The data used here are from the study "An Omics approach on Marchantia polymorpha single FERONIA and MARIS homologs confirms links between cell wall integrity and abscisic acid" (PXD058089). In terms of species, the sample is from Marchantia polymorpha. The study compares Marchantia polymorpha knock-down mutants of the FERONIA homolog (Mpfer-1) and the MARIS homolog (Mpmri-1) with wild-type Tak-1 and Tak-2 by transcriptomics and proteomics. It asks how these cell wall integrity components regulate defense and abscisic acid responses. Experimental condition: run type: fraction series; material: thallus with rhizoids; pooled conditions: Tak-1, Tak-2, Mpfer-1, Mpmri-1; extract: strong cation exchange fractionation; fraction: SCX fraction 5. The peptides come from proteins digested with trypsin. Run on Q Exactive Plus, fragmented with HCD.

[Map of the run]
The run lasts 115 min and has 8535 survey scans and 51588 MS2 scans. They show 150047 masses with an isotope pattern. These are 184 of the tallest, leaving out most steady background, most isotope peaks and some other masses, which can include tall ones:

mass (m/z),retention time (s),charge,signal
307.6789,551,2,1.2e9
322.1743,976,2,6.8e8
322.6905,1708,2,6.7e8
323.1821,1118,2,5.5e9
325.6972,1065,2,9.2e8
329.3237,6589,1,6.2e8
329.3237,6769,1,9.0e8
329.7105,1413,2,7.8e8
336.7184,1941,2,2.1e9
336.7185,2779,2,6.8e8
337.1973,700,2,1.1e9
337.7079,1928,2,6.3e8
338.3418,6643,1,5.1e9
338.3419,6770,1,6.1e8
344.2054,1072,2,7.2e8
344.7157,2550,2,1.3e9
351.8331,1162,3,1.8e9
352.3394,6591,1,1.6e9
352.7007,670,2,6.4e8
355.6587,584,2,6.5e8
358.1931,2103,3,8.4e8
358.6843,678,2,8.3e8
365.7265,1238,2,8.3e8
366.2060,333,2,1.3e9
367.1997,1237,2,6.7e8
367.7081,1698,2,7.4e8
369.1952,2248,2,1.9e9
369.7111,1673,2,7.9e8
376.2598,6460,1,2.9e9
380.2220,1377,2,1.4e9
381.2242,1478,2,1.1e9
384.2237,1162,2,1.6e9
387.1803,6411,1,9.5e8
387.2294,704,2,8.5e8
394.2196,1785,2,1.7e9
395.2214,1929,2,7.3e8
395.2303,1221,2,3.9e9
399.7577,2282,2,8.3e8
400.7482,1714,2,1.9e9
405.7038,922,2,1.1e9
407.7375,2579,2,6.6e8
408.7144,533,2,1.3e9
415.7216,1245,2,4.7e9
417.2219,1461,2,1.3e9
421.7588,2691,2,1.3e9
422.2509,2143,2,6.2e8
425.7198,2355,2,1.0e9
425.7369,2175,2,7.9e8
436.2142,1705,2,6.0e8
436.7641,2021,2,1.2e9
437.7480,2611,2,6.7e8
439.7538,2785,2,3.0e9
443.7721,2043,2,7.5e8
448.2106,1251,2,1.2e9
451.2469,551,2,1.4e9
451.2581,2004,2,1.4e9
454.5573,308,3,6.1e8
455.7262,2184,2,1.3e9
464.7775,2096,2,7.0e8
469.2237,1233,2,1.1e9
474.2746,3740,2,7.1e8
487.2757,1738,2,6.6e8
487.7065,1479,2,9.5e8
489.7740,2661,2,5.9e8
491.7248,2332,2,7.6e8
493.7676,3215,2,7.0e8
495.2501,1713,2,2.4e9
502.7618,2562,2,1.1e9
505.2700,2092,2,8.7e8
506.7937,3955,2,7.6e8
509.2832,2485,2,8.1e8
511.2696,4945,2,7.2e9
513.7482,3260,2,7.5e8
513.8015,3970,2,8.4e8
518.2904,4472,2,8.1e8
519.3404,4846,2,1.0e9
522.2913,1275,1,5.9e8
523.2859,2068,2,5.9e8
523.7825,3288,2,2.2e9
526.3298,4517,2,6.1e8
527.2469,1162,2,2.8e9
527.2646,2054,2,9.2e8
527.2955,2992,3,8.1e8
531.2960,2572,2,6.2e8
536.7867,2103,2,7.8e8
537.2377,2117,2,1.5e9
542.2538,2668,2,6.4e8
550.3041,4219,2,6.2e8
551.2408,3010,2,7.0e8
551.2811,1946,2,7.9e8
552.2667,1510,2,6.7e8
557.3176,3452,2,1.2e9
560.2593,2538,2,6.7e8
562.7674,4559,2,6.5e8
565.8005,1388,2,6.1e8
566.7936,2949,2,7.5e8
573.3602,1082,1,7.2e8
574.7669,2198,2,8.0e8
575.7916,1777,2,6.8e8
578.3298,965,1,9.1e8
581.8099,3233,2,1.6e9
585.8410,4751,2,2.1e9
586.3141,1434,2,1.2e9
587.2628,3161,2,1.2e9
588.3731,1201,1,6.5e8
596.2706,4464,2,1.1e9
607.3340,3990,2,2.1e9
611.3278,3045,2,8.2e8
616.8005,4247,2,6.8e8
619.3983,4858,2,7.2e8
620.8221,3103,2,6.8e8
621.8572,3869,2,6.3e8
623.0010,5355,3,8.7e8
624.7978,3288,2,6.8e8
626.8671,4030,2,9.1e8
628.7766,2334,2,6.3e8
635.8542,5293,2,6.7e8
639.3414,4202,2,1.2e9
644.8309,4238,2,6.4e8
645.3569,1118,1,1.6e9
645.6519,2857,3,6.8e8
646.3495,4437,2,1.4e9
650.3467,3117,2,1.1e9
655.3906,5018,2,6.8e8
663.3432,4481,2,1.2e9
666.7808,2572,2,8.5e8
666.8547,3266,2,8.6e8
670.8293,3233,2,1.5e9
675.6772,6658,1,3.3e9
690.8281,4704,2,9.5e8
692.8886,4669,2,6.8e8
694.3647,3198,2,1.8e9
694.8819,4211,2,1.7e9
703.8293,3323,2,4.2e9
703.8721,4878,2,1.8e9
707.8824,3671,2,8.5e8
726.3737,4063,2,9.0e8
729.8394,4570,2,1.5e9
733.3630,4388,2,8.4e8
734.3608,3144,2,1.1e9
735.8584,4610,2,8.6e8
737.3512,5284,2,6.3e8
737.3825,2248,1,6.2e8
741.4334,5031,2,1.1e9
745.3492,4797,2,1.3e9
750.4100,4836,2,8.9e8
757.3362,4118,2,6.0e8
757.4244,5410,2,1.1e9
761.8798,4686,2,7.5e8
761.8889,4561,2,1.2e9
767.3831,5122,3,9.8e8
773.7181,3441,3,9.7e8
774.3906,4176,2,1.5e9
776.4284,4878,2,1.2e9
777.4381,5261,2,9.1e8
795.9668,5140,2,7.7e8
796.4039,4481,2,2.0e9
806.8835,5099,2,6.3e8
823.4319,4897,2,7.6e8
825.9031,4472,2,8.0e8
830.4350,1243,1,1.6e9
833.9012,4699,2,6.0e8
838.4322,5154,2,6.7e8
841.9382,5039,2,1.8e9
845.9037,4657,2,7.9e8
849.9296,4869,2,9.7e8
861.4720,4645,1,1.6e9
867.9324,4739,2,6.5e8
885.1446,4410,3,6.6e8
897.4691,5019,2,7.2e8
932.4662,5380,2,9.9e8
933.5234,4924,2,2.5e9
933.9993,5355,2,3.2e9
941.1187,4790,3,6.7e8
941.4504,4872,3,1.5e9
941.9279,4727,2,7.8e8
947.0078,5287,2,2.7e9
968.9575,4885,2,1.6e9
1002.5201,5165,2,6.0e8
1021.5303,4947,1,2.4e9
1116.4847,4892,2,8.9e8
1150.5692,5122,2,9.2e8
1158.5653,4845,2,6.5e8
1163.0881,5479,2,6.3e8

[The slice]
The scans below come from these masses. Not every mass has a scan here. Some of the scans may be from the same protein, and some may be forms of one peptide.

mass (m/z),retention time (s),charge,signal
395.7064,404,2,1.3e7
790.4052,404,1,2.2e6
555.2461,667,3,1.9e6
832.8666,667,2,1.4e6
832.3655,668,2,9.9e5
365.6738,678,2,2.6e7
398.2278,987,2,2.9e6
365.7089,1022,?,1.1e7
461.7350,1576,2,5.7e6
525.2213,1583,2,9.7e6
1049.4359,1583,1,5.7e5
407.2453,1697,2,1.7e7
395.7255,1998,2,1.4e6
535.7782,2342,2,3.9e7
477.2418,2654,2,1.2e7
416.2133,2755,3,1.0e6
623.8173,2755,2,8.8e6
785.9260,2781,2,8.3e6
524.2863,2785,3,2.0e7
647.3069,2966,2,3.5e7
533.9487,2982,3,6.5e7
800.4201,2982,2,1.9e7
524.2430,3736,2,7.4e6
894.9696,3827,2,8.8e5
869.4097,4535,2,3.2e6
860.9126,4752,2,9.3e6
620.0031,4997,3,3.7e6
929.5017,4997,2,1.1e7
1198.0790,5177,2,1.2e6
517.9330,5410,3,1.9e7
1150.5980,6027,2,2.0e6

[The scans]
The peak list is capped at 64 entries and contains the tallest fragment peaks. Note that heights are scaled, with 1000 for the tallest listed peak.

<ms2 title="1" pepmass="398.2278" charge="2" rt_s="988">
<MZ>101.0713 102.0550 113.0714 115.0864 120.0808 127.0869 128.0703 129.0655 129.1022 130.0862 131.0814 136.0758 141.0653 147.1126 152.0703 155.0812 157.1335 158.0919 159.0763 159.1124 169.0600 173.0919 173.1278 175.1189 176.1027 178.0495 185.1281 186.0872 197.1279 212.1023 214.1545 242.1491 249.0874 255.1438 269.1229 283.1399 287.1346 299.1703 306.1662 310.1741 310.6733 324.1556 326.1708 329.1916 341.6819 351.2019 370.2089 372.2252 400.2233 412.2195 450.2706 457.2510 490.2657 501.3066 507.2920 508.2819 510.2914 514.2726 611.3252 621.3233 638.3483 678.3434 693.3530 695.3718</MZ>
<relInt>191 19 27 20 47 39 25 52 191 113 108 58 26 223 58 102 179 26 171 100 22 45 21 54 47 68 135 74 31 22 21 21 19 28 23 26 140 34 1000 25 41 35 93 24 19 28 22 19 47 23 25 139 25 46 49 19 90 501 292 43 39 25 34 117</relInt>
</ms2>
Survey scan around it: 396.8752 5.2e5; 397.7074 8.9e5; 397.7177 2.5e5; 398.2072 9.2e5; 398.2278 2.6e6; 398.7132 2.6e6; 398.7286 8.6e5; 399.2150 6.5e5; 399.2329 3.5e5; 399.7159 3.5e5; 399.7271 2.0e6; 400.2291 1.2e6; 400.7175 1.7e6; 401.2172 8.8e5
Interpretation: LAPGGAGPR
Assignment confidence: 0.99
Also possible: -
Peak labels:
  175.12 y1
  329.19 y3
  457.25 y5
  514.27 y6
  611.33 y7
  306.17 y7²⁺
  341.68 y8²⁺
  185.13 b2
  158.09 y1-NH3
  255.14 y2-NH3
  157.13 a2
  101.07 int(GA-CO)
  127.09 int(PG-CO)
  129.07 int(GA)
  155.08 int(PG)
  186.09 int(GGA)
  212.10 int(PGG)
  283.14 int(APGG)

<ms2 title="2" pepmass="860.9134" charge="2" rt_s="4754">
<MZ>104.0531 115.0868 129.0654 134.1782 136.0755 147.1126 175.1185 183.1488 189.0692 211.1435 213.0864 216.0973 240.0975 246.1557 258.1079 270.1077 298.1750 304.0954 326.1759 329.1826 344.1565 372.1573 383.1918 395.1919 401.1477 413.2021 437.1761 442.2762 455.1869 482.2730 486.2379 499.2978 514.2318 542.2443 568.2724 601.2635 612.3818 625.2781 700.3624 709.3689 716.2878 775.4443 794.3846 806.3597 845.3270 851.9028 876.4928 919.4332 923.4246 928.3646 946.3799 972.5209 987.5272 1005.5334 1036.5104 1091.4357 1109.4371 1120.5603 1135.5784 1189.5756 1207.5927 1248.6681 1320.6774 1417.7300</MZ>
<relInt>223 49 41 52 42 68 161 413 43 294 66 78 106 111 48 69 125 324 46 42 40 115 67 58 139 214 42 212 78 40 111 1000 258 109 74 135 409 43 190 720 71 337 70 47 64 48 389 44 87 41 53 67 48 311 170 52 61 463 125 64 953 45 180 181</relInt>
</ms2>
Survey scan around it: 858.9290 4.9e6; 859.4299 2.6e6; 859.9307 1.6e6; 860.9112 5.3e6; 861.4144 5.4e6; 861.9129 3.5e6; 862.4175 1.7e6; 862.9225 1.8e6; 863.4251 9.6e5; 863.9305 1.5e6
Interpretation: MGDPLSDETYIGPVAR
Assignment confidence: 0.99
Also possible: -
Peak labels:
  175.12 y1
  246.16 y2
  442.28 y4
  499.30 y5
  612.38 y6
  775.44 y7
  876.49 y8
  1005.53 y9
  1120.56 y10
  1207.59 y11
  1320.68 y12
  1417.73 y13
  709.37 y13²⁺
  189.07 b2
  304.10 b3
  401.15 b4
  514.23 b5
  601.26 b6
  716.29 b7
  845.33 b8
  946.38 b9
  1109.44 b10
  482.27 y5-NH3
  987.53 y9-H2O
  1189.58 y11-H2O
  700.36 y13-H2O²⁺
  928.36 b9-H2O
  1091.44 b10-H2O
  486.24 a5
  851.90 prec-H2O²⁺
  183.15 int(PL-CO)
  211.14 int(PL)
  213.09 int(DP)
  270.11 int(GDP)
  298.18 int(PLS)
  383.19 int(GDPL)
  413.20 int(DPLS)
  542.24 int(PLSDE)
  104.05 immonium M
  136.08 immonium Y

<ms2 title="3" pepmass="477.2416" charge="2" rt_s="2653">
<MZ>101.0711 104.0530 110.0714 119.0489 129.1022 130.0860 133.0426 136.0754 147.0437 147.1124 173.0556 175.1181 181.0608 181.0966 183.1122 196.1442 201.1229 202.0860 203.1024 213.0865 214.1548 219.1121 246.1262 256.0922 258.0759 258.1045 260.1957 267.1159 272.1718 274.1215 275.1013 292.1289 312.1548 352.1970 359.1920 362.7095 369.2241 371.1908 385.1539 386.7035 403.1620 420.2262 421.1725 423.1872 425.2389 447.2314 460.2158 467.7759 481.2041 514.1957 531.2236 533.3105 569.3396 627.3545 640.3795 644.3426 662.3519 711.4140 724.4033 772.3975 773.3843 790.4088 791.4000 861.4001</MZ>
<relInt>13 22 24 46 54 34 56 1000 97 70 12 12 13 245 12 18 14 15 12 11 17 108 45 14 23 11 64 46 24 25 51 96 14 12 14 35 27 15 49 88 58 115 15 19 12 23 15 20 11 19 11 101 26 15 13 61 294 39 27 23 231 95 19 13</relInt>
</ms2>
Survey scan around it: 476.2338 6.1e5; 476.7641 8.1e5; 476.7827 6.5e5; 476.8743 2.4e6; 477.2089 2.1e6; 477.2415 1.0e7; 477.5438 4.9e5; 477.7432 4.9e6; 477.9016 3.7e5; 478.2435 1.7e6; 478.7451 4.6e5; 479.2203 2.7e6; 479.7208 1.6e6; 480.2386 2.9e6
Interpretation: YQELC[Carbamidomethyl]LK
Assignment confidence: 0.99
Also possible: -
Peak labels:
  147.11 y1
  260.20 y2
  420.23 y3
  533.31 y4
  662.35 y5
  790.41 y6
  292.13 b2
  421.17 b3
  129.10 y1-H2O
  130.09 y1-NH3
  644.34 y5-H2O
  772.40 y6-H2O
  773.38 y6-NH3
  386.70 y6-H2O²⁺
  274.12 b2-H2O
  275.10 b2-NH3
  403.16 b3-H2O
  371.19 int(QEL)
  531.22 int(QELC[Carbamidomethyl])
  101.07 immonium Q
  133.04 immonium C(cam)
  136.08 immonium Y

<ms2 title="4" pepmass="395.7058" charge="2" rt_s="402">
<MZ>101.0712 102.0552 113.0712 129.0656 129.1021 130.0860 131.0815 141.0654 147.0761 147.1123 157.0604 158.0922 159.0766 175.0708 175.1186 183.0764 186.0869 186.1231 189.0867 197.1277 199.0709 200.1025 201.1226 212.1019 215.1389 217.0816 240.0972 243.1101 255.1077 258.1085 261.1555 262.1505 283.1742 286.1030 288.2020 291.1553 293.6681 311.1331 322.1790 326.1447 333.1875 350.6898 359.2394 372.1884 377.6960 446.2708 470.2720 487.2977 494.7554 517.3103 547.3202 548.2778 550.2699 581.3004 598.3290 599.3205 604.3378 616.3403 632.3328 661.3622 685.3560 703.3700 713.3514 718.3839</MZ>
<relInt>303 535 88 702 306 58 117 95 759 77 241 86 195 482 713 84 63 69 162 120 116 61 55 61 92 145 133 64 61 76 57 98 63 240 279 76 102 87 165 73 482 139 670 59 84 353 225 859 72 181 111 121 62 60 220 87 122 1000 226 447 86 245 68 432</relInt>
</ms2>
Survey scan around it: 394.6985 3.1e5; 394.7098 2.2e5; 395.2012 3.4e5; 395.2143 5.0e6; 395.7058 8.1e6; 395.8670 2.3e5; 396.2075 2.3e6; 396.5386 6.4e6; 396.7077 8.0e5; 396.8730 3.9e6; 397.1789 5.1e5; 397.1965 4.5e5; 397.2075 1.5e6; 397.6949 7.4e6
Interpretation: SSEQALR
Assignment confidence: 0.99
Also possible: -
Peak labels:
  175.12 y1
  288.20 y2
  359.24 y3
  487.30 y4
  616.34 y5
  703.37 y6
  175.07 b2
  158.09 y1-NH3
  470.27 y4-NH3
  598.33 y5-H2O
  685.36 y6-H2O
  157.06 b2-H2O
  286.10 b3-H2O
  147.08 a2
  189.09 int(SE-CO)
  199.07 int(SE-H2O)
  200.10 int(QA)
  217.08 int(SE)
  240.10 int(EQ-H2O)
  258.11 int(EQ)
  101.07 immonium Q
  102.06 immonium E
Looks chimeric with: AGGGTIASR (2+, m/z 395.21): b2 129.07, b3 186.09, b4 243.11, y2 262.15, y3 333.19, y4 446.27, y5 547.32, y6 604.34, y7 661.36, y8 718.38

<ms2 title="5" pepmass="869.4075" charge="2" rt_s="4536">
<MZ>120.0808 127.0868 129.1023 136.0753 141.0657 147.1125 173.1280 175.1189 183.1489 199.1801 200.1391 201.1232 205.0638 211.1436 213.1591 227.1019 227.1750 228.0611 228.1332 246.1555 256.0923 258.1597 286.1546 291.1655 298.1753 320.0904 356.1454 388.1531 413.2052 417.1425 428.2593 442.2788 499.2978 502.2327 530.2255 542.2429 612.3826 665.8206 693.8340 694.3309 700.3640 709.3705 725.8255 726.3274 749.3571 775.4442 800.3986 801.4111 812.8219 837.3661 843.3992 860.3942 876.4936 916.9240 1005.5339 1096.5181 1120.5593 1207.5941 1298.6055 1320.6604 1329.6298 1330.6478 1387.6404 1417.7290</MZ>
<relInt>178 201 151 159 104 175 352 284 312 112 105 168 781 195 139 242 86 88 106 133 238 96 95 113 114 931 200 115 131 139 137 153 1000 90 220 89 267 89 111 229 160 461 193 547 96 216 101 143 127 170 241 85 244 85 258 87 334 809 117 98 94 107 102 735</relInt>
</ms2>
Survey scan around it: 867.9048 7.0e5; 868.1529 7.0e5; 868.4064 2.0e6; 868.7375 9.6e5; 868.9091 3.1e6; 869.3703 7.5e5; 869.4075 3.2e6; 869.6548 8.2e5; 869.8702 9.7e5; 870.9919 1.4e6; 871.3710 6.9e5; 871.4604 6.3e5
Interpretation: M[Oxidation]GDPLSDETYIGPVAR with an M+1 precursor
Assignment confidence: 0.90
Also possible: -
Peak labels:
  175.12 y1
  246.16 y2
  442.28 y4
  499.30 y5
  612.38 y6
  775.44 y7
  876.49 y8
  1005.53 y9
  1120.56 y10
  1207.59 y11
  1417.73 y13
  709.37 y13²⁺
  205.06 b2
  320.09 b3
  417.14 b4
  530.23 b5
  700.36 y13-H2O²⁺
  141.07 b2-CH4SO
  256.09 b3-CH4SO
  502.23 a5
  860.39 prec-NH3²⁺
  173.13 int(LS-CO)
  183.15 int(PL-CO)
  201.12 int(LS)
  211.14 int(PL)
  298.18 int(PLS)
  413.21 int(DPLS)
  542.24 int(PLSDE)
  136.08 immonium Y

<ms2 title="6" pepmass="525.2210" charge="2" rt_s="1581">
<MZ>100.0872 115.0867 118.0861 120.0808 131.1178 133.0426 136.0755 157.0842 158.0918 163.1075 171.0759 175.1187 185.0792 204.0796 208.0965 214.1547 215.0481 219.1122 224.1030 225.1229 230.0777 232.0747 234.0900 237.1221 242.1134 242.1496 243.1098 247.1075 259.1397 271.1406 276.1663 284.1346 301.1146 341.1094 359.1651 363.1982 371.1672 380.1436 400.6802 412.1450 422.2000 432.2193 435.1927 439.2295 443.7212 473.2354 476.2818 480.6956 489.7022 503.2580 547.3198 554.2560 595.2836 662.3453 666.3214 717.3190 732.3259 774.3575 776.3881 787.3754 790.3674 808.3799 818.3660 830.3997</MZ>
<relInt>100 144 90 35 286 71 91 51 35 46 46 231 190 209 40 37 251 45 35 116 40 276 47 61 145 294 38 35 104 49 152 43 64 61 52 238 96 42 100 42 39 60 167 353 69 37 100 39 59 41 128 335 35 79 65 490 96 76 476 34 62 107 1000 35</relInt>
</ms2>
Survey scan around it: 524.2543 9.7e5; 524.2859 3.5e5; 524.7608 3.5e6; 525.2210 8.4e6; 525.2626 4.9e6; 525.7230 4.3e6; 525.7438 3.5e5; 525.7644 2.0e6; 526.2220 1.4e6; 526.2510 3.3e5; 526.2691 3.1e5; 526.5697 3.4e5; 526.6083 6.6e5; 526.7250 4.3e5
Interpretation: AC[Carbamidomethyl]TYDYTR
Assignment confidence: 0.99
Also possible: -
Peak labels:
  175.12 y1
  276.17 y2
  439.23 y3
  554.26 y4
  717.32 y5
  359.17 y5²⁺
  818.37 y6
  489.70 y7²⁺
  232.07 b2
  158.09 y1-NH3
  259.14 y2-NH3
  422.20 y3-NH3
  400.68 y6-H2O²⁺
  480.70 y7-H2O²⁺
  204.08 a2
  380.14 int(TYD)
  133.04 immonium C(cam)
  136.08 immonium Y

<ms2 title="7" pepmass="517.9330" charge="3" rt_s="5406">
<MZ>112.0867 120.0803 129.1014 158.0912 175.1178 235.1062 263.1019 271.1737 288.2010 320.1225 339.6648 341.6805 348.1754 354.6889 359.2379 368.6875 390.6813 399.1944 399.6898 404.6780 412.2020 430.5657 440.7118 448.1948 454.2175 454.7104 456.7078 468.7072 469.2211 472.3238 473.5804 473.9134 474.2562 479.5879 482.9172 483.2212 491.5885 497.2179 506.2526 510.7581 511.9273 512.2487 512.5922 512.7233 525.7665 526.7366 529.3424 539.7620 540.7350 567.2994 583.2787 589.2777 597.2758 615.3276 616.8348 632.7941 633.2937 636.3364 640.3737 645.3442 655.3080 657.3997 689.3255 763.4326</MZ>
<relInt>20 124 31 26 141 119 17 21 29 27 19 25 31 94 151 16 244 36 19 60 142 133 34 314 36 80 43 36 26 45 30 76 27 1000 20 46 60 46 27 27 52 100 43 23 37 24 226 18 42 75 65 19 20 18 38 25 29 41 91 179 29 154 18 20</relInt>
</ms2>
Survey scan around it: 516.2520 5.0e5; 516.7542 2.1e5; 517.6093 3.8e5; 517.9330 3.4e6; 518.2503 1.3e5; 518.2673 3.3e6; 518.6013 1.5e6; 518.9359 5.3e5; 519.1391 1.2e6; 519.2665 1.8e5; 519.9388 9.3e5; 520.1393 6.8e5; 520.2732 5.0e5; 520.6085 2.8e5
Interpretation: TM[Oxidation]RRSC[Carbamidomethyl]SLQQIR
Assignment confidence: 0.60
Also possible: -
Peak labels:
  175.12 y1
  288.20 y2
  657.40 y5
  404.68 b6²⁺
  448.19 b7²⁺
  632.79 b10²⁺
  158.09 y1-NH3
  271.17 y2-NH3
  640.37 y5-NH3
  511.93 prec-H2O³⁺
  512.25 prec-NH3³⁺
  112.09 immonium R-NH3
  633.29 b10²⁺ isotope

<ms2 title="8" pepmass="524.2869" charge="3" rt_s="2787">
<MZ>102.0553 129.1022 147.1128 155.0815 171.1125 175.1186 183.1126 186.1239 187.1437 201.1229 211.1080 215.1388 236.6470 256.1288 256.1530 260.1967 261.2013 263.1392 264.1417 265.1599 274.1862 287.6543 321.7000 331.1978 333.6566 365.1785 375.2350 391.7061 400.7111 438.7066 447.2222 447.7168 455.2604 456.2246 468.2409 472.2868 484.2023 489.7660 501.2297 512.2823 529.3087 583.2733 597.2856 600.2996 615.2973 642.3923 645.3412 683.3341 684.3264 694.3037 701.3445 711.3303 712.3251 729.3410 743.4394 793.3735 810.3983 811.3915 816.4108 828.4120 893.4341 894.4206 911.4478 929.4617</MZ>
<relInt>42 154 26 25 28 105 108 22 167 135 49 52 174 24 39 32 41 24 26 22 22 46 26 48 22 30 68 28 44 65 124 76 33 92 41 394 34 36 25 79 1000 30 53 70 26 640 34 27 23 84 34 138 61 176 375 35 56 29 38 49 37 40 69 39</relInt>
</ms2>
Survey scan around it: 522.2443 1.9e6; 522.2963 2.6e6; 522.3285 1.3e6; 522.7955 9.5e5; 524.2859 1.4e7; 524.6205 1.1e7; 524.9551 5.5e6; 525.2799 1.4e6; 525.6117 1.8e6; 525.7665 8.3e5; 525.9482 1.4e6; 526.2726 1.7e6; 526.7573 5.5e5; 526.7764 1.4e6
Interpretation: EVKEENVTLGPTVR
Assignment confidence: 0.99
Also possible: -
Peak labels:
  175.12 y1
  274.19 y2
  375.24 y3
  472.29 y4
  236.65 y4²⁺
  529.31 y5
  265.16 y5²⁺
  642.39 y6
  321.70 y6²⁺
  743.44 y7
  615.30 b5
  729.34 b6
  828.41 b7
  929.46 b8
  455.26 y4-NH3
  512.28 y5-NH3
  256.15 y5-H2O²⁺
  211.11 b2-H2O
  468.24 b4-H2O
  597.29 b5-H2O
  711.33 b6-H2O
  810.40 b7-H2O
  911.45 b8-H2O
  456.22 b8-H2O²⁺
  102.06 a1
  201.12 a2
  701.34 a6
  155.08 int(GP)
  171.11 int(LG)
  187.14 int(TL-CO)
  215.14 int(TL)
  256.13 int(GPT)
  501.23 int(KEEN)

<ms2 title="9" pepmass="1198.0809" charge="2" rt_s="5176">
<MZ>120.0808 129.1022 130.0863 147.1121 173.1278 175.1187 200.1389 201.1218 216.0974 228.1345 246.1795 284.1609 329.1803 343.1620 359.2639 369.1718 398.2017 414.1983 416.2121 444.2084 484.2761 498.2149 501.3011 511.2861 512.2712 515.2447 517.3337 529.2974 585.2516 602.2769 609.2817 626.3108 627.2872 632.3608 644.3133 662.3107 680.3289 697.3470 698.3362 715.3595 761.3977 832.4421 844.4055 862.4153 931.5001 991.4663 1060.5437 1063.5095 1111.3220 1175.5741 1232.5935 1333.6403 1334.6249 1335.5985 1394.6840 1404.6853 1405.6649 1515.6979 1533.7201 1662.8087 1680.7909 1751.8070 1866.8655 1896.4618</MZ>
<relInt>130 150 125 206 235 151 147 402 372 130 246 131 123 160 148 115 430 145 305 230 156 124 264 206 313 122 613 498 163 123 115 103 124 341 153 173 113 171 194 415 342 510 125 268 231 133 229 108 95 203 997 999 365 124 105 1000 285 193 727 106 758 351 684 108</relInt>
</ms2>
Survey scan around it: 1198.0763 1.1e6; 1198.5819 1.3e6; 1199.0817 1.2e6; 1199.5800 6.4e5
Interpretation: SLTNIDAFEATGDEVAEDGTLVK
Assignment confidence: 0.99
Also possible: -
Peak labels:
  147.11 y1
  246.18 y2
  359.26 y3
  517.33 y5
  632.36 y6
  761.40 y7
  832.44 y8
  931.50 y9
  1060.54 y10
  1175.57 y11
  1232.59 y12
  1333.64 y13
  1404.69 y14
  1533.72 y15
  1680.79 y16
  1751.81 y17
  1866.87 y18
  201.12 b2
  416.21 b4
  529.30 b5
  644.31 b6
  715.36 b7
  862.42 b8
  991.47 b9
  1335.60 b13
  129.10 y1-H2O
  130.09 y1-NH3
  1515.70 y15-H2O
  284.16 b3-H2O
  398.20 b4-H2O
  511.29 b5-H2O
  512.27 b5-NH3
  626.31 b6-H2O
  627.29 b6-NH3
  697.35 b7-H2O
  698.34 b7-NH3
  844.41 b8-H2O
  173.13 a2
  501.30 a5
  200.14 int(NI-CO)
  216.10 int(TN)
  228.13 int(NI)
  329.18 int(LTN)
  343.16 int(NID)
  414.20 int(NIDA)
  444.21 int(TNID)
  120.08 immonium F

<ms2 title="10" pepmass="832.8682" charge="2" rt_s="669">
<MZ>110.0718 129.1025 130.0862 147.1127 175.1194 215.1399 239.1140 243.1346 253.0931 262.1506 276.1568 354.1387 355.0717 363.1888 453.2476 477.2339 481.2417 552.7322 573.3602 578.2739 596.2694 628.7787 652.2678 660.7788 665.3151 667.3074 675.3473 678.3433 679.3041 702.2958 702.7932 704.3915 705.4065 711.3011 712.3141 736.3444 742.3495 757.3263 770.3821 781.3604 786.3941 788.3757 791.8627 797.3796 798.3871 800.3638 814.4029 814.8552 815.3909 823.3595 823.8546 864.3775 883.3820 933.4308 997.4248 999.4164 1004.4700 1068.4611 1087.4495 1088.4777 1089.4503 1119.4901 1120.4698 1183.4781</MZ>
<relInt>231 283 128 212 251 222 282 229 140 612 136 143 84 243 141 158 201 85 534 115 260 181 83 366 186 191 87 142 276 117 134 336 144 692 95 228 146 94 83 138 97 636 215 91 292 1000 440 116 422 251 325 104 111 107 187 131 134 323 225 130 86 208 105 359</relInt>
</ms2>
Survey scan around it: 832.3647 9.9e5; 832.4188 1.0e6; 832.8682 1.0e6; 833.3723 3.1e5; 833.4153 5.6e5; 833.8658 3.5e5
Interpretation: IETHDANM[Oxidation]ASTNSEK with an M+1 precursor
Assignment confidence: 0.99
Also possible: -
Peak labels:
  147.11 y1
  276.16 y2
  363.19 y3
  477.23 y4
  578.27 y5
  665.32 y6
  736.34 y7
  883.38 y8
  997.42 y9
  1068.46 y10
  1183.48 y11
  660.78 y12²⁺
  711.30 y13²⁺
  243.13 b2
  481.24 b4
  596.27 b5
  667.31 b6
  781.36 b7
  999.42 b9
  129.10 y1-H2O
  130.09 y1-NH3
  933.43 y9-CH4SO
  1004.47 y10-CH4SO
  1119.49 y11-CH4SO
  628.78 y12-CH4SO²⁺
  652.27 y12-NH3²⁺
  679.30 y13-CH4SO²⁺
  702.30 y13-H2O²⁺
  702.79 y13-NH3²⁺
  215.14 a2
  453.25 a4
  800.36 prec-CH4SO²⁺
  823.36 prec-H2O²⁺
  823.85 prec-NH3²⁺
  239.11 int(TH)
  253.09 int(HD)
  354.14 int(THD)
  110.07 immonium H

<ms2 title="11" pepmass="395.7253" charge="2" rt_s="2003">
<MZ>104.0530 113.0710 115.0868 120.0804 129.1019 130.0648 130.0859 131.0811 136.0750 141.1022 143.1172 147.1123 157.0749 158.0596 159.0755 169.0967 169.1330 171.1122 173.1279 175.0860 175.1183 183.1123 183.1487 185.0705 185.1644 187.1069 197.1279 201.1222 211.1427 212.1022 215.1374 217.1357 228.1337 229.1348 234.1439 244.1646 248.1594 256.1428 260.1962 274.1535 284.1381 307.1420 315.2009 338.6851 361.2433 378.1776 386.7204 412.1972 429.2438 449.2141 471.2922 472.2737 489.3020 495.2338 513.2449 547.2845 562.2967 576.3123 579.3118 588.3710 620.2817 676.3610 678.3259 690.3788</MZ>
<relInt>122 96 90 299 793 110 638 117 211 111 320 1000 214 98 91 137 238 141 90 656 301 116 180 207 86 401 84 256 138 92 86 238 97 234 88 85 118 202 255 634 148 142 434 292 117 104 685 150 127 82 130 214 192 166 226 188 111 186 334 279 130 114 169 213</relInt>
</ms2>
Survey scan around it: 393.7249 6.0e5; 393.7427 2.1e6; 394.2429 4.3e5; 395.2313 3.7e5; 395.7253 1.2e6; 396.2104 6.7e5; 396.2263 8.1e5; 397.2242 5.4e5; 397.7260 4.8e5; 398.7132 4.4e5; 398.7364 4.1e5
Interpretation: not identified

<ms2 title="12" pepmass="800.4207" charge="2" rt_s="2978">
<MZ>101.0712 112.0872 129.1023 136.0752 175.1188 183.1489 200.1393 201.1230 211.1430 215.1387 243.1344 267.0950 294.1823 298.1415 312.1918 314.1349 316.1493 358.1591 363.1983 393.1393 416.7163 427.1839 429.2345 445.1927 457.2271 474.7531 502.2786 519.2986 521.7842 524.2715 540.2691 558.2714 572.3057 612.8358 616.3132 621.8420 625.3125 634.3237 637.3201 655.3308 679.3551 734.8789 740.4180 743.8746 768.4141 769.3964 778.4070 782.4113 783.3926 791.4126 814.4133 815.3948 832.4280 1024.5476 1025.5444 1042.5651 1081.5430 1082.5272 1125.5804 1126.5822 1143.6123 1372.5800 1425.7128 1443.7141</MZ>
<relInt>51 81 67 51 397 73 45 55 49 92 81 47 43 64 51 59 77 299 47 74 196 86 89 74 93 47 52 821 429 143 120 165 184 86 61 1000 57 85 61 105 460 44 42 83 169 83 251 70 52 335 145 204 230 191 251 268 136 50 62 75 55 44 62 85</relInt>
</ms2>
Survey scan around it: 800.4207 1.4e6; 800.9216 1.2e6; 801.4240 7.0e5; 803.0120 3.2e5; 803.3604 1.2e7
Interpretation: IEDVTPIPTDSTRR
Assignment confidence: 0.99
Also possible: -
Peak labels:
  175.12 y1
  519.30 y4
  634.32 y5
  832.43 y7
  416.72 y7²⁺
  1042.57 y9
  521.78 y9²⁺
  1143.61 y10
  572.31 y10²⁺
  621.84 y11²⁺
  679.36 y12²⁺
  743.87 y13²⁺
  243.13 b2
  358.16 b3
  457.23 b4
  558.27 b5
  655.33 b6
  768.41 b7
  1081.54 b10
  1425.71 b13
  502.28 y4-NH3
  616.31 y5-H2O
  814.41 y7-H2O
  815.39 y7-NH3
  1024.55 y9-H2O
  1025.54 y9-NH3
  1125.58 y10-H2O
  1126.58 y10-NH3
  612.84 y11-H2O²⁺
  734.88 y13-H2O²⁺
  540.27 b5-H2O
  637.32 b6-H2O
  215.14 a2
  429.23 a4
  740.42 a7
  791.41 prec-H2O²⁺
  183.15 int(PI-CO)
  201.12 int(VT)
  211.14 int(PI)
  294.18 int(TPI-H2O)
  298.14 int(DVT-H2O)
  312.19 int(TPI)
  314.13 int(PTD)
  316.15 int(DVT)
  445.19 int(EDVT)
  524.27 int(PIPTD)
  112.09 immonium R-NH3

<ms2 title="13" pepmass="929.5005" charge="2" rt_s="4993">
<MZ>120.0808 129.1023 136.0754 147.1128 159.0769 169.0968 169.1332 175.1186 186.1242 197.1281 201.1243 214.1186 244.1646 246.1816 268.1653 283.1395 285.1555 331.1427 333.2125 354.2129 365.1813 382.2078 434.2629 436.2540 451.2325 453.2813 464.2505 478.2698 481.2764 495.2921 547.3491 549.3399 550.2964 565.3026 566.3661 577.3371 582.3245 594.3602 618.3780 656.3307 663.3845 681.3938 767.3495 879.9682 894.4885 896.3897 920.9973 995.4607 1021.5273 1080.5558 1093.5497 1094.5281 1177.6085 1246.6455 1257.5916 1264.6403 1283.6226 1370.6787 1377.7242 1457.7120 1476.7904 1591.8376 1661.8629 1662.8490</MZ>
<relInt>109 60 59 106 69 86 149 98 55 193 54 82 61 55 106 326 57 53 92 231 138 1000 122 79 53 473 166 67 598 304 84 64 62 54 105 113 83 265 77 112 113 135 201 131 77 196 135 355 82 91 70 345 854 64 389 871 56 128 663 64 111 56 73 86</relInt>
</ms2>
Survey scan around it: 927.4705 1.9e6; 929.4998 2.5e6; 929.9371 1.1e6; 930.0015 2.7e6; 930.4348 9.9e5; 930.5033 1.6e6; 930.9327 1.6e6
Interpretation: VPANVISPGEEFALTSVK
Assignment confidence: 0.99
Also possible: -
Peak labels:
  147.11 y1
  246.18 y2
  333.21 y3
  434.26 y4
  547.35 y5
  618.38 y6
  894.49 y8
  1080.56 y10
  1177.61 y11
  1264.64 y12
  1377.72 y13
  1476.79 y14
  1661.86 y16
  879.97 y17²⁺
  197.13 b2
  268.17 b3
  382.21 b4
  481.28 b5
  594.36 b6
  681.39 b7
  1093.55 b11
  129.10 y1-H2O
  365.18 b4-NH3
  464.25 b5-NH3
  577.34 b6-NH3
  663.38 b7-H2O
  169.13 a2
  354.21 a4
  453.28 a5
  566.37 a6
  169.10 int(PA)
  186.12 int(NV-CO)
  201.12 int(IS)
  214.12 int(NV)
  283.14 int(PAN)
  285.16 int(ANV)
  495.29 int(PANVI)
  582.32 int(PANVIS)
  120.08 immonium F
Looks chimeric with: SAENSLYVVEGMQFER (2+, m/z 929.93): b2 159.08, y1 175.12, y3 451.23, y6 767.35, y7 896.39, y8 995.46, y9 1094.53, y10 1257.59, y11 1370.68, y12 1457.71

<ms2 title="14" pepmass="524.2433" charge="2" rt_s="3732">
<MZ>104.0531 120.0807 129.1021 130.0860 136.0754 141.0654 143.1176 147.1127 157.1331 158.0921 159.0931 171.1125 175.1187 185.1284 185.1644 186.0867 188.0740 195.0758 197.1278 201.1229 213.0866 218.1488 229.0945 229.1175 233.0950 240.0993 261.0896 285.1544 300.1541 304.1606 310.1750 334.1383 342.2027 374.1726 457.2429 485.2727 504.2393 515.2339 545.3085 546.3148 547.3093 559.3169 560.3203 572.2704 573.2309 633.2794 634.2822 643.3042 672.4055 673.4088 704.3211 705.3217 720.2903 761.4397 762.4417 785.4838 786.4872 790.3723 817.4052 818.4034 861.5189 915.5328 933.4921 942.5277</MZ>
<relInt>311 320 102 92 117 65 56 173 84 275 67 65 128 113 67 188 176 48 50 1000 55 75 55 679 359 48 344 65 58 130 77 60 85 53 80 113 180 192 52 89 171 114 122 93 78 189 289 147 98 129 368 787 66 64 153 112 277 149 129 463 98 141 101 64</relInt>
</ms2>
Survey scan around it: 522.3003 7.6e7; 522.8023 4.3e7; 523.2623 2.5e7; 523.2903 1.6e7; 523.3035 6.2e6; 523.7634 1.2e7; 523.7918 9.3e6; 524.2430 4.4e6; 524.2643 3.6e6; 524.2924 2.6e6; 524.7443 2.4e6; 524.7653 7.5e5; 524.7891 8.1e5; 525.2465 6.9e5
Interpretation: QEFADFYK
Assignment confidence: 0.99
Also possible: -
Peak labels:
  147.11 y1
  310.18 y2
  457.24 y3
  572.27 y4
  643.30 y5
  790.37 y6
  129.10 y1-H2O
  130.09 y1-NH3
  240.10 b2-H2O
  573.23 b5-H2O
  720.29 b6-H2O
  515.23 prec-H2O²⁺
  120.08 immonium F
  136.08 immonium Y
Looks chimeric with: DLLAEAEER (2+, m/z 523.26): y1 175.12, b2 229.12, y2 304.16, b3 342.20, y4 504.24, y5 633.28, y6 704.32, y7 817.41

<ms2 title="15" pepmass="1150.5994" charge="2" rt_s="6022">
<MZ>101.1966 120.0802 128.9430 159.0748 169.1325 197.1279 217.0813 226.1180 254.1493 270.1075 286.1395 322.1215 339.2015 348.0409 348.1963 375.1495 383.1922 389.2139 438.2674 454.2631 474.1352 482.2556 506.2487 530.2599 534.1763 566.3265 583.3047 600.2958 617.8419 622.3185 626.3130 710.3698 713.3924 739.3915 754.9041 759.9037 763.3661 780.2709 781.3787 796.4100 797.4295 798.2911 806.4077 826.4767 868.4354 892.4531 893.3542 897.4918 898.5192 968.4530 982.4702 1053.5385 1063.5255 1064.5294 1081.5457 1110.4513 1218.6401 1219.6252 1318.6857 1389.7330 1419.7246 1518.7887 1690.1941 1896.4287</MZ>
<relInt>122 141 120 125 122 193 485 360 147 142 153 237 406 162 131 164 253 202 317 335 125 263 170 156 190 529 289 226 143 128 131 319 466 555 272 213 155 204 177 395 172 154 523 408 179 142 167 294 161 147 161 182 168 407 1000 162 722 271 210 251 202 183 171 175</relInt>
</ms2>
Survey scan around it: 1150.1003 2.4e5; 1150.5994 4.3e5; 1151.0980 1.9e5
Interpretation: unassigned

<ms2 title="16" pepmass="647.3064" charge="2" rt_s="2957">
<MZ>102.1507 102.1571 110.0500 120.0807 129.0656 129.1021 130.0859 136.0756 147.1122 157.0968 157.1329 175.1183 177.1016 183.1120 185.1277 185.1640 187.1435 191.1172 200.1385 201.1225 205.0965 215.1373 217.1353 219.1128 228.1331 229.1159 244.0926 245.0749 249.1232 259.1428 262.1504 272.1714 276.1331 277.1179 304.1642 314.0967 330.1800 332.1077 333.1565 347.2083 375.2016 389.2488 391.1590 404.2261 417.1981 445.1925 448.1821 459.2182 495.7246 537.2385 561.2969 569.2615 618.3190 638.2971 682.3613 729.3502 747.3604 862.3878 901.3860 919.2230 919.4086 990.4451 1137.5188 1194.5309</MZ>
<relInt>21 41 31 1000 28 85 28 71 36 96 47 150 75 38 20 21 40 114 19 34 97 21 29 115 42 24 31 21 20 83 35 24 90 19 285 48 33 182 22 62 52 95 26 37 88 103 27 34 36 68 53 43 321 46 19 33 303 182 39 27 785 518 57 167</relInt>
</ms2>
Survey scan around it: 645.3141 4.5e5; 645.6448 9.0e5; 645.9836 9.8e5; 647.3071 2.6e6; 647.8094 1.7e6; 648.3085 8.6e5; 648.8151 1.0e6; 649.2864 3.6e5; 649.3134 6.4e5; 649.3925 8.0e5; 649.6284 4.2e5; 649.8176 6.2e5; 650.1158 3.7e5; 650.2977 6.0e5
Interpretation: VGFAGDEGGDTIR
Assignment confidence: 0.99
Also possible: -
Peak labels:
  175.12 y1
  389.25 y3
  561.30 y5
  618.32 y6
  747.36 y7
  862.39 y8
  919.41 y9
  990.45 y10
  495.72 y10²⁺
  1137.52 y11
  569.26 y11²⁺
  1194.53 y12
  157.10 b2
  304.16 b3
  375.20 b4
  729.35 y7-H2O
  129.10 a2
  347.21 a4
  638.30 prec-H2O²⁺
  129.07 int(AG)
  177.10 int(GF-CO)
  187.14 int(TI-CO)
  191.12 int(FA-CO)
  205.10 int(GF)
  215.14 int(TI)
  219.11 int(FA)
  244.09 int(AGD)
  245.07 int(DE)
  276.13 int(GFA)
  333.16 int(GFAG)
  391.16 int(FAGD)
  120.08 immonium F

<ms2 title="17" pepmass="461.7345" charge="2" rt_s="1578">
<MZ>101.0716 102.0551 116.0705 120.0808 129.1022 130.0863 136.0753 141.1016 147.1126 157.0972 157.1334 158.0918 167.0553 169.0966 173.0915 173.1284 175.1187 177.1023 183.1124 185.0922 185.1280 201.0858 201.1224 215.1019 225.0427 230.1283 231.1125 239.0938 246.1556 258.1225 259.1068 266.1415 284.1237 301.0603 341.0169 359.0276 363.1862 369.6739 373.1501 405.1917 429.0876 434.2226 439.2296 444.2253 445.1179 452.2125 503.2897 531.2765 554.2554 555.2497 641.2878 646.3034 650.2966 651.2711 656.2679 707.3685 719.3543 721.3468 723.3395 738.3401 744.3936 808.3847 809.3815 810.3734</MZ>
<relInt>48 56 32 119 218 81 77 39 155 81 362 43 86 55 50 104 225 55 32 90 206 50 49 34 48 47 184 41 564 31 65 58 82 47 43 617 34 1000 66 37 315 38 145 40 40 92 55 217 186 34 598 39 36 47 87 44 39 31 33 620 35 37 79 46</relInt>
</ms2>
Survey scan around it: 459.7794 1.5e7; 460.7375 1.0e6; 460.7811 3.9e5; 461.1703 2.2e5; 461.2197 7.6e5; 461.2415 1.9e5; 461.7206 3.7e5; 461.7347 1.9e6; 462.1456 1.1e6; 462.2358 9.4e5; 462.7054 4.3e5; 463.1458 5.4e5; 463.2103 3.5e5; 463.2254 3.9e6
Interpretation: IAPSDTYR
Assignment confidence: 0.95
Also possible: -
Peak labels:
  175.12 y1
  439.23 y3
  554.26 y4
  641.29 y5
  738.34 y6
  369.67 y6²⁺
  809.38 y7
  405.19 y7²⁺
  185.13 b2
  158.09 y1-NH3
  157.13 a2
  141.10 int(AP-CO)
  157.10 int(PS-CO)
  169.10 int(AP)
  185.09 int(PS)
  136.08 immonium Y

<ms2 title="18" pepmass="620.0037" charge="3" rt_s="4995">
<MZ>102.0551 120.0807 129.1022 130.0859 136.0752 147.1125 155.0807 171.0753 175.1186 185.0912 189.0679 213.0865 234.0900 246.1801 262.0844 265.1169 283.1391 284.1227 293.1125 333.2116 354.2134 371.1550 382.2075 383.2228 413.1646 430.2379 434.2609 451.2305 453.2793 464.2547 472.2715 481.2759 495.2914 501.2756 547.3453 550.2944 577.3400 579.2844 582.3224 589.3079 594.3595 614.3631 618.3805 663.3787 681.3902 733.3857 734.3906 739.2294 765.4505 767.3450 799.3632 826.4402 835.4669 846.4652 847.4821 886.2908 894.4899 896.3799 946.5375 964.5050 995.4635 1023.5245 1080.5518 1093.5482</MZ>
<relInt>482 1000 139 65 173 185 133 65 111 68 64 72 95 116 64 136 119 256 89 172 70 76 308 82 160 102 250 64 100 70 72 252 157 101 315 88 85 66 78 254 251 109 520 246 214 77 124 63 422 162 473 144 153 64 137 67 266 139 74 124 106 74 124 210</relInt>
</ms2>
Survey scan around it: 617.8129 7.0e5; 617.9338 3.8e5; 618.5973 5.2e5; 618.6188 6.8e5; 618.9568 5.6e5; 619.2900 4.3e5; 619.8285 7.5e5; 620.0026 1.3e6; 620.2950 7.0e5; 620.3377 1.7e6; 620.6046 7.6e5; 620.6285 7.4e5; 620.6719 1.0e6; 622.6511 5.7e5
The same neutral mass as scan 13, in a different charge state and at about the same time. Recurring here: that scan's y1, y2, y3, y4, y5, y6, y8 and y10.
Interpretation: VPANVISPGEEFALTSVK
Assignment confidence: 0.98
Also possible: -
Peak labels:
  147.11 y1
  246.18 y2
  333.21 y3
  434.26 y4
  547.35 y5
  618.38 y6
  765.45 y7
  383.22 y7²⁺
  894.49 y8
  1023.52 y9
  1080.55 y10
  589.31 y11²⁺
  382.21 b4
  481.28 b5
  594.36 b6
  681.39 b7
  835.47 b9
  964.51 b10
  1093.55 b11
  129.10 y1-H2O
  130.09 y1-NH3
  464.25 b5-NH3
  577.34 b6-NH3
  663.38 b7-H2O
  354.21 a4
  453.28 a5
  155.08 int(PG)
  185.09 int(SP)
  283.14 int(PAN)
  284.12 int(PGE)
  371.16 int(SPGE)
  413.16 int(PGEE)
  495.29 int(PANVI)
  582.32 int(PANVIS)
  102.06 immonium E
  120.08 immonium F

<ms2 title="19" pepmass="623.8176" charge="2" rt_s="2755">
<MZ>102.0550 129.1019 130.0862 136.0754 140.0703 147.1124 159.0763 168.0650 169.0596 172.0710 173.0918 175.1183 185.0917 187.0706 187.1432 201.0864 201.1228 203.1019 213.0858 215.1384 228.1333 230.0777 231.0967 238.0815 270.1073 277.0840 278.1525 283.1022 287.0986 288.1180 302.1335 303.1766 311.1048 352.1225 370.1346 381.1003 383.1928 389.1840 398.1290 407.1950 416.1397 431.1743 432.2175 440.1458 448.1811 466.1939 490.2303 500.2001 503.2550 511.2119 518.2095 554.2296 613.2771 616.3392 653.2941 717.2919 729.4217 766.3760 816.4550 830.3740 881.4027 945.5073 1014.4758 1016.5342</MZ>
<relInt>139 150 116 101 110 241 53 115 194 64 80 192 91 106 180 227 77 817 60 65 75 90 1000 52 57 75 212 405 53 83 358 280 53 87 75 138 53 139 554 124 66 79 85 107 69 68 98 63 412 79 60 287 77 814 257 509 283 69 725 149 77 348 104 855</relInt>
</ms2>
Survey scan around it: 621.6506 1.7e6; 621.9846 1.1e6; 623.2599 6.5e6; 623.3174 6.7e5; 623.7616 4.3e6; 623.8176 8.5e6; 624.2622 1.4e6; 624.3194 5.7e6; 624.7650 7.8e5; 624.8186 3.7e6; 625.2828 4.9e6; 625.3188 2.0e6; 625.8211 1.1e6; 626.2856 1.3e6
Interpretation: TEAESIIAEQR
Assignment confidence: 0.99
Also possible: -
Peak labels:
  175.12 y1
  303.18 y2
  432.22 y3
  503.26 y4
  616.34 y5
  729.42 y6
  816.46 y7
  1016.53 y9
  231.10 b2
  302.13 b3
  431.17 b4
  518.21 b5
  213.09 b2-H2O
  500.20 b5-H2O
  613.28 b6-H2O
  203.10 a2
  173.09 int(EA-CO)
  201.09 int(EA)
  201.12 int(SI)
  270.11 int(AES-H2O)
  288.12 int(AES)
  102.06 immonium E

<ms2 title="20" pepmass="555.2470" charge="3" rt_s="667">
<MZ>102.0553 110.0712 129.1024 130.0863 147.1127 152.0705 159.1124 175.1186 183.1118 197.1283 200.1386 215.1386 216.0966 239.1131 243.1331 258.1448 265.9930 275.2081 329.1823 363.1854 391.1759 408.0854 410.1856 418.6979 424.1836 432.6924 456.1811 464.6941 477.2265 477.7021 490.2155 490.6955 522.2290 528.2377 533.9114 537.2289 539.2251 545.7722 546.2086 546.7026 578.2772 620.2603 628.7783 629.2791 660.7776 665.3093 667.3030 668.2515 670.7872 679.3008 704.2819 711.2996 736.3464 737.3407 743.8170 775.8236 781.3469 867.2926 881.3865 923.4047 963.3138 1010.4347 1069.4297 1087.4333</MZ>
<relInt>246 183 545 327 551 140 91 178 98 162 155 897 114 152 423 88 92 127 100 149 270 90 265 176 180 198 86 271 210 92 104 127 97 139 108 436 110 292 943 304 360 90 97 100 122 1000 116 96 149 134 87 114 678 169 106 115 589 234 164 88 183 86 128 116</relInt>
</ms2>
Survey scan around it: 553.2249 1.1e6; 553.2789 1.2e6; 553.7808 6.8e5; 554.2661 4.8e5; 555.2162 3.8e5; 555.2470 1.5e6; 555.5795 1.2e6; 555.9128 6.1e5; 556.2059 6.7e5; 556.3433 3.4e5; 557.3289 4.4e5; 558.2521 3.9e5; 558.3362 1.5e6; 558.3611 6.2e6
Interpretation: IETHDANM[Oxidation]ASTNSEK
Assignment confidence: 0.99
Also possible: -
Peak labels:
  147.11 y1
  363.19 y3
  477.23 y4
  578.28 y5
  665.31 y6
  736.35 y7
  660.78 y12²⁺
  711.30 y13²⁺
  775.82 y14²⁺
  243.13 b2
  667.30 b6
  781.35 b7
  391.18 b7²⁺
  464.69 b8²⁺
  129.10 y1-H2O
  130.09 y1-NH3
  258.14 y2-H2O
  490.22 y9-H2O²⁺
  628.78 y12-CH4SO²⁺
  679.30 y13-CH4SO²⁺
  456.18 b8-NH3²⁺
  1069.43 b10-NH3
  215.14 a2
  533.91 prec-CH4SO³⁺
  216.10 int(TN)
  239.11 int(TH)
  102.06 immonium E
  110.07 immonium H
  629.28 y12-CH4SO²⁺ isotope

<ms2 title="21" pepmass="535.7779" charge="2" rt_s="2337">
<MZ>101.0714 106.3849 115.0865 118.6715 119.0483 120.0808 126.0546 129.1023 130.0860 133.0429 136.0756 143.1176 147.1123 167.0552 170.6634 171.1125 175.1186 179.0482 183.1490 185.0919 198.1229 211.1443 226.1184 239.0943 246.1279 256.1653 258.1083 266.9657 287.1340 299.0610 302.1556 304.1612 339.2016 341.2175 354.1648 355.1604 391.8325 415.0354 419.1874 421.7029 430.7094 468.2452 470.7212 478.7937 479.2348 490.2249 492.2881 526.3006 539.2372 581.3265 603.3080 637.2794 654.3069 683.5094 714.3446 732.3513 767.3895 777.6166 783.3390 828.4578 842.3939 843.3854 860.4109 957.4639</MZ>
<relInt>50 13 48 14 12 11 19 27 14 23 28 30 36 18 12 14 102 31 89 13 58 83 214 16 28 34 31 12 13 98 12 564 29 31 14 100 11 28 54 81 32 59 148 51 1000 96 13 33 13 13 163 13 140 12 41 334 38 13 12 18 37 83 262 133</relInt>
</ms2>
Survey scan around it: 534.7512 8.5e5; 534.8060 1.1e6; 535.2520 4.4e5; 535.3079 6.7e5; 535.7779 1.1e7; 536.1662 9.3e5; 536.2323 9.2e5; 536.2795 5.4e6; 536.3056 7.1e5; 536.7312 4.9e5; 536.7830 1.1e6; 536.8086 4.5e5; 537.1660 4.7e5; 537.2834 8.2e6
Interpretation: IPQELADER
Assignment confidence: 0.99
Also possible: -
Peak labels:
  175.12 y1
  304.16 y2
  419.19 y3
  490.22 y4
  603.31 y5
  302.16 y5²⁺
  732.35 y6
  860.41 y7
  430.71 y7²⁺
  957.46 y8
  479.23 y8²⁺
  211.14 b2
  339.20 b3
  468.25 b4
  581.33 b5
  767.39 b7
  287.13 y2-NH3
  714.34 y6-H2O
  842.39 y7-H2O
  843.39 y7-NH3
  421.70 y7-H2O²⁺
  470.72 y8-NH3²⁺
  183.15 a2
  198.12 int(PQ-CO)
  226.12 int(PQ)
  258.11 int(QE)
  355.16 int(PQE)
  654.31 int(PQELAD)
  101.07 immonium Q

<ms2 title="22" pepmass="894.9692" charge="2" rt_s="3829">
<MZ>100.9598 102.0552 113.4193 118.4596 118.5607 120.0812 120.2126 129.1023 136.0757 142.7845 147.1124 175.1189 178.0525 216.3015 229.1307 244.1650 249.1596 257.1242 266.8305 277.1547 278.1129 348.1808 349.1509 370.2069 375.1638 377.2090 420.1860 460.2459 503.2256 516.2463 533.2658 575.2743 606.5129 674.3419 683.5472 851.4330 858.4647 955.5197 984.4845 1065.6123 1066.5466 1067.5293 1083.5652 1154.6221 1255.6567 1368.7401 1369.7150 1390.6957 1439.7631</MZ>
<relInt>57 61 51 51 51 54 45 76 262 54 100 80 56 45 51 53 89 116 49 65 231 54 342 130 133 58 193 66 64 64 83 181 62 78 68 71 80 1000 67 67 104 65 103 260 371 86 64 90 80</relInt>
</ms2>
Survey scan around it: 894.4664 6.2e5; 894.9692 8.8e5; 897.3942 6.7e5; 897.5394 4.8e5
Interpretation: YNAALTAQPALVDNQAK with an M+1 precursor
Assignment confidence: 0.99
Also possible: -
Peak labels:
  147.11 y1
  460.25 y4
  575.27 y5
  674.34 y6
  858.46 y8
  955.52 y9
  1083.57 y10
  1154.62 y11
  1255.66 y12
  1368.74 y13
  1439.76 y14
  278.11 b2
  349.15 b3
  420.19 b4
  533.27 b5
  129.10 y1-H2O
  1066.55 y10-NH3
  516.25 b5-NH3
  984.48 b10-NH3
  257.12 int(NAA)
  370.21 int(NAAL)
  136.08 immonium Y

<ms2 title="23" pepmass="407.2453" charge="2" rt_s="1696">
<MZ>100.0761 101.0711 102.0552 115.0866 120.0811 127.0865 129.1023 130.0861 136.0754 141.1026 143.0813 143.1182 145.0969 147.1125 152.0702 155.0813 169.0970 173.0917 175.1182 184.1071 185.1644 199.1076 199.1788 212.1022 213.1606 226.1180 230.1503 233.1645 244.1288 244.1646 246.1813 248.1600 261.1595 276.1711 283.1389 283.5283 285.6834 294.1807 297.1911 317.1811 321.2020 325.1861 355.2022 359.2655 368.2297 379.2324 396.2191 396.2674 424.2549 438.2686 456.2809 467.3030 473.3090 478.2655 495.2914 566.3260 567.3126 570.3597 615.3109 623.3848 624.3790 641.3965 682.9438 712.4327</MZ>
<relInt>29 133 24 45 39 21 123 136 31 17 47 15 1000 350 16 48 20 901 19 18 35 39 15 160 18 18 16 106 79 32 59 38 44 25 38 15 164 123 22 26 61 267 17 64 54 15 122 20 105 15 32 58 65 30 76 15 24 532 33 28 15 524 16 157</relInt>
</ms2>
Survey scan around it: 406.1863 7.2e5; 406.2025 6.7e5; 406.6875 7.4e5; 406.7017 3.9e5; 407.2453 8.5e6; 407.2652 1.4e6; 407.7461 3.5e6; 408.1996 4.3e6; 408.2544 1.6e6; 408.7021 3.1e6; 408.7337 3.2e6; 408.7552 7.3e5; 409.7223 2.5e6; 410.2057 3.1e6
Interpretation: TAAPNLVK
Assignment confidence: 0.99
Also possible: -
Peak labels:
  147.11 y1
  246.18 y2
  359.27 y3
  473.31 y4
  570.36 y5
  285.68 y5²⁺
  641.40 y6
  321.20 y6²⁺
  712.43 y7
  173.09 b2
  244.13 b3
  129.10 y1-H2O
  130.09 y1-NH3
  456.28 y4-NH3
  155.08 b2-H2O
  226.12 b3-H2O
  145.10 a2
  115.09 int(AA-CO)
  141.10 int(AP-CO)
  143.08 int(AA)
  169.10 int(AP)
  184.11 int(PN-CO)
  185.16 int(LV-CO)
  212.10 int(PN)
  213.16 int(LV)
  283.14 int(APN)
  325.19 int(PNL)
  424.25 int(PNLV)

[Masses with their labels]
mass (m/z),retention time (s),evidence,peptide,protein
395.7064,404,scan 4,SSEQALR,ER membrane protein complex subunit 10 (A0A176VVX4)
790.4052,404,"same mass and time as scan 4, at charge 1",SSEQALR,ER membrane protein complex subunit 10 (A0A176VVX4)
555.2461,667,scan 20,IETHDANM[Oxidation]ASTNSEK,Ankyrin repeat domain-containing protein (A0A176WR35)
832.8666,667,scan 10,IETHDANM[Oxidation]ASTNSEK with an M+1 precursor,Ankyrin repeat domain-containing protein (A0A176WR35)
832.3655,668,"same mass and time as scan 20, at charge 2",IETHDANM[Oxidation]ASTNSEK,Ankyrin repeat domain-containing protein (A0A176WR35)
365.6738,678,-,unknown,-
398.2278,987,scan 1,LAPGGAGPR,ER membrane protein complex subunit 10 (A0A176VVX4)
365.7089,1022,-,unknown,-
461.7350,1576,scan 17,IAPSDTYR,Ankyrin repeat domain-containing protein (A0A176WR35)
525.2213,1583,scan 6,AC[Carbamidomethyl]TYDYTR,Aspergillus nuclease S1 (A0AAF6B7B6)
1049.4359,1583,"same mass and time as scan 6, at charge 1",AC[Carbamidomethyl]TYDYTR,Aspergillus nuclease S1 (A0AAF6B7B6)
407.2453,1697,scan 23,TAAPNLVK,Aldehyde dehydrogenase domain-containing protein (A0A2R6XCG4)
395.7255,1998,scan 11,unknown,-
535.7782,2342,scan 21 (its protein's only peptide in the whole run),IPQELADER,Calcineurin-like phosphoesterase domain-containing protein (A0A176W6T2) (rests on one peptide)
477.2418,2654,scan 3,YQELC[Carbamidomethyl]LK,PCI domain-containing protein (A0A176WPN3)
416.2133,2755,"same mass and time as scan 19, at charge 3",TEAESIIAEQR,Ankyrin repeat domain-containing protein (A0A176WR35)
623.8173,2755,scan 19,TEAESIIAEQR,Ankyrin repeat domain-containing protein (A0A176WR35)
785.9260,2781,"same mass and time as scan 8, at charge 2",EVKEENVTLGPTVR,40S ribosomal protein S14 (A0A176W3G3)
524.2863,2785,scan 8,EVKEENVTLGPTVR,40S ribosomal protein S14 (A0A176W3G3)
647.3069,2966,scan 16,VGFAGDEGGDTIR,Aspergillus nuclease S1 (A0AAF6B7B6)
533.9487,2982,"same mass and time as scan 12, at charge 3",IEDVTPIPTDSTRR,40S ribosomal protein S14 (A0A176W3G3)
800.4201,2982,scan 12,IEDVTPIPTDSTRR,40S ribosomal protein S14 (A0A176W3G3)
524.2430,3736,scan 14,QEFADFYK,PCI domain-containing protein (A0A176WPN3)
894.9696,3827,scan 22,YNAALTAQPALVDNQAK with an M+1 precursor,PCI domain-containing protein (A0A176WPN3)
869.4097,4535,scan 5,M[Oxidation]GDPLSDETYIGPVAR with an M+1 precursor,Aldehyde dehydrogenase domain-containing protein (A0A2R6XCG4)
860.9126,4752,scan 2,MGDPLSDETYIGPVAR,Aldehyde dehydrogenase domain-containing protein (A0A2R6XCG4)
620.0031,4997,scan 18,VPANVISPGEEFALTSVK,ER membrane protein complex subunit 10 (A0A176VVX4)
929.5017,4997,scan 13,VPANVISPGEEFALTSVK,ER membrane protein complex subunit 10 (A0A176VVX4)
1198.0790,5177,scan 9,SLTNIDAFEATGDEVAEDGTLVK,ER membrane protein complex subunit 10 (A0A176VVX4)
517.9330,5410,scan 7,TM[Oxidation]RRSC[Carbamidomethyl]SLQQIR (uncertain),"Aldehyde dehydrogenase domain-containing protein (A0A2R6XCG4), if the peptide is right"
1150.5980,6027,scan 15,unknown,-

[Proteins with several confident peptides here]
- Scans 1, 4, 9, 13 and 18: 4 peptides of ER membrane protein complex subunit 10 (AXG93_2415s1440, A0A176VVX4). These scans cover residues 138-155, 210-239 and 289-297 of its 299 residues.
- Scans 2, 5 and 23: 2 peptides of Aldehyde dehydrogenase domain-containing protein (MARPO_0023s0041, A0A2R6XCG4). These scans cover residues 239-246 and 314-329 of its 485 residues. Scan 7 may belong here too.
- Scans 3, 14 and 22: 3 peptides of PCI domain-containing protein (AXG93_3472s1100, A0A176WPN3). These scans cover residues 187-194 and 268-291 of its 401 residues.
- Scans 6 and 16: 2 peptides of Aspergillus nuclease S1 (Mp_4g07150, A0AAF6B7B6). These scans cover residues 101-108 and 161-173 of its 372 residues.
- Scans 8 and 12: 2 peptides of 40S ribosomal protein S14 (AXG93_3310s1150, A0A176W3G3). These scans cover residues 9-22 and 129-142 of its 151 residues.
- Scans 10, 17, 19 and 20: 3 peptides of Ankyrin repeat domain-containing protein (AXG93_2528s1280, A0A176WR35). These scans cover residues 47-57, 173-180 and 409-423 of its 804 residues.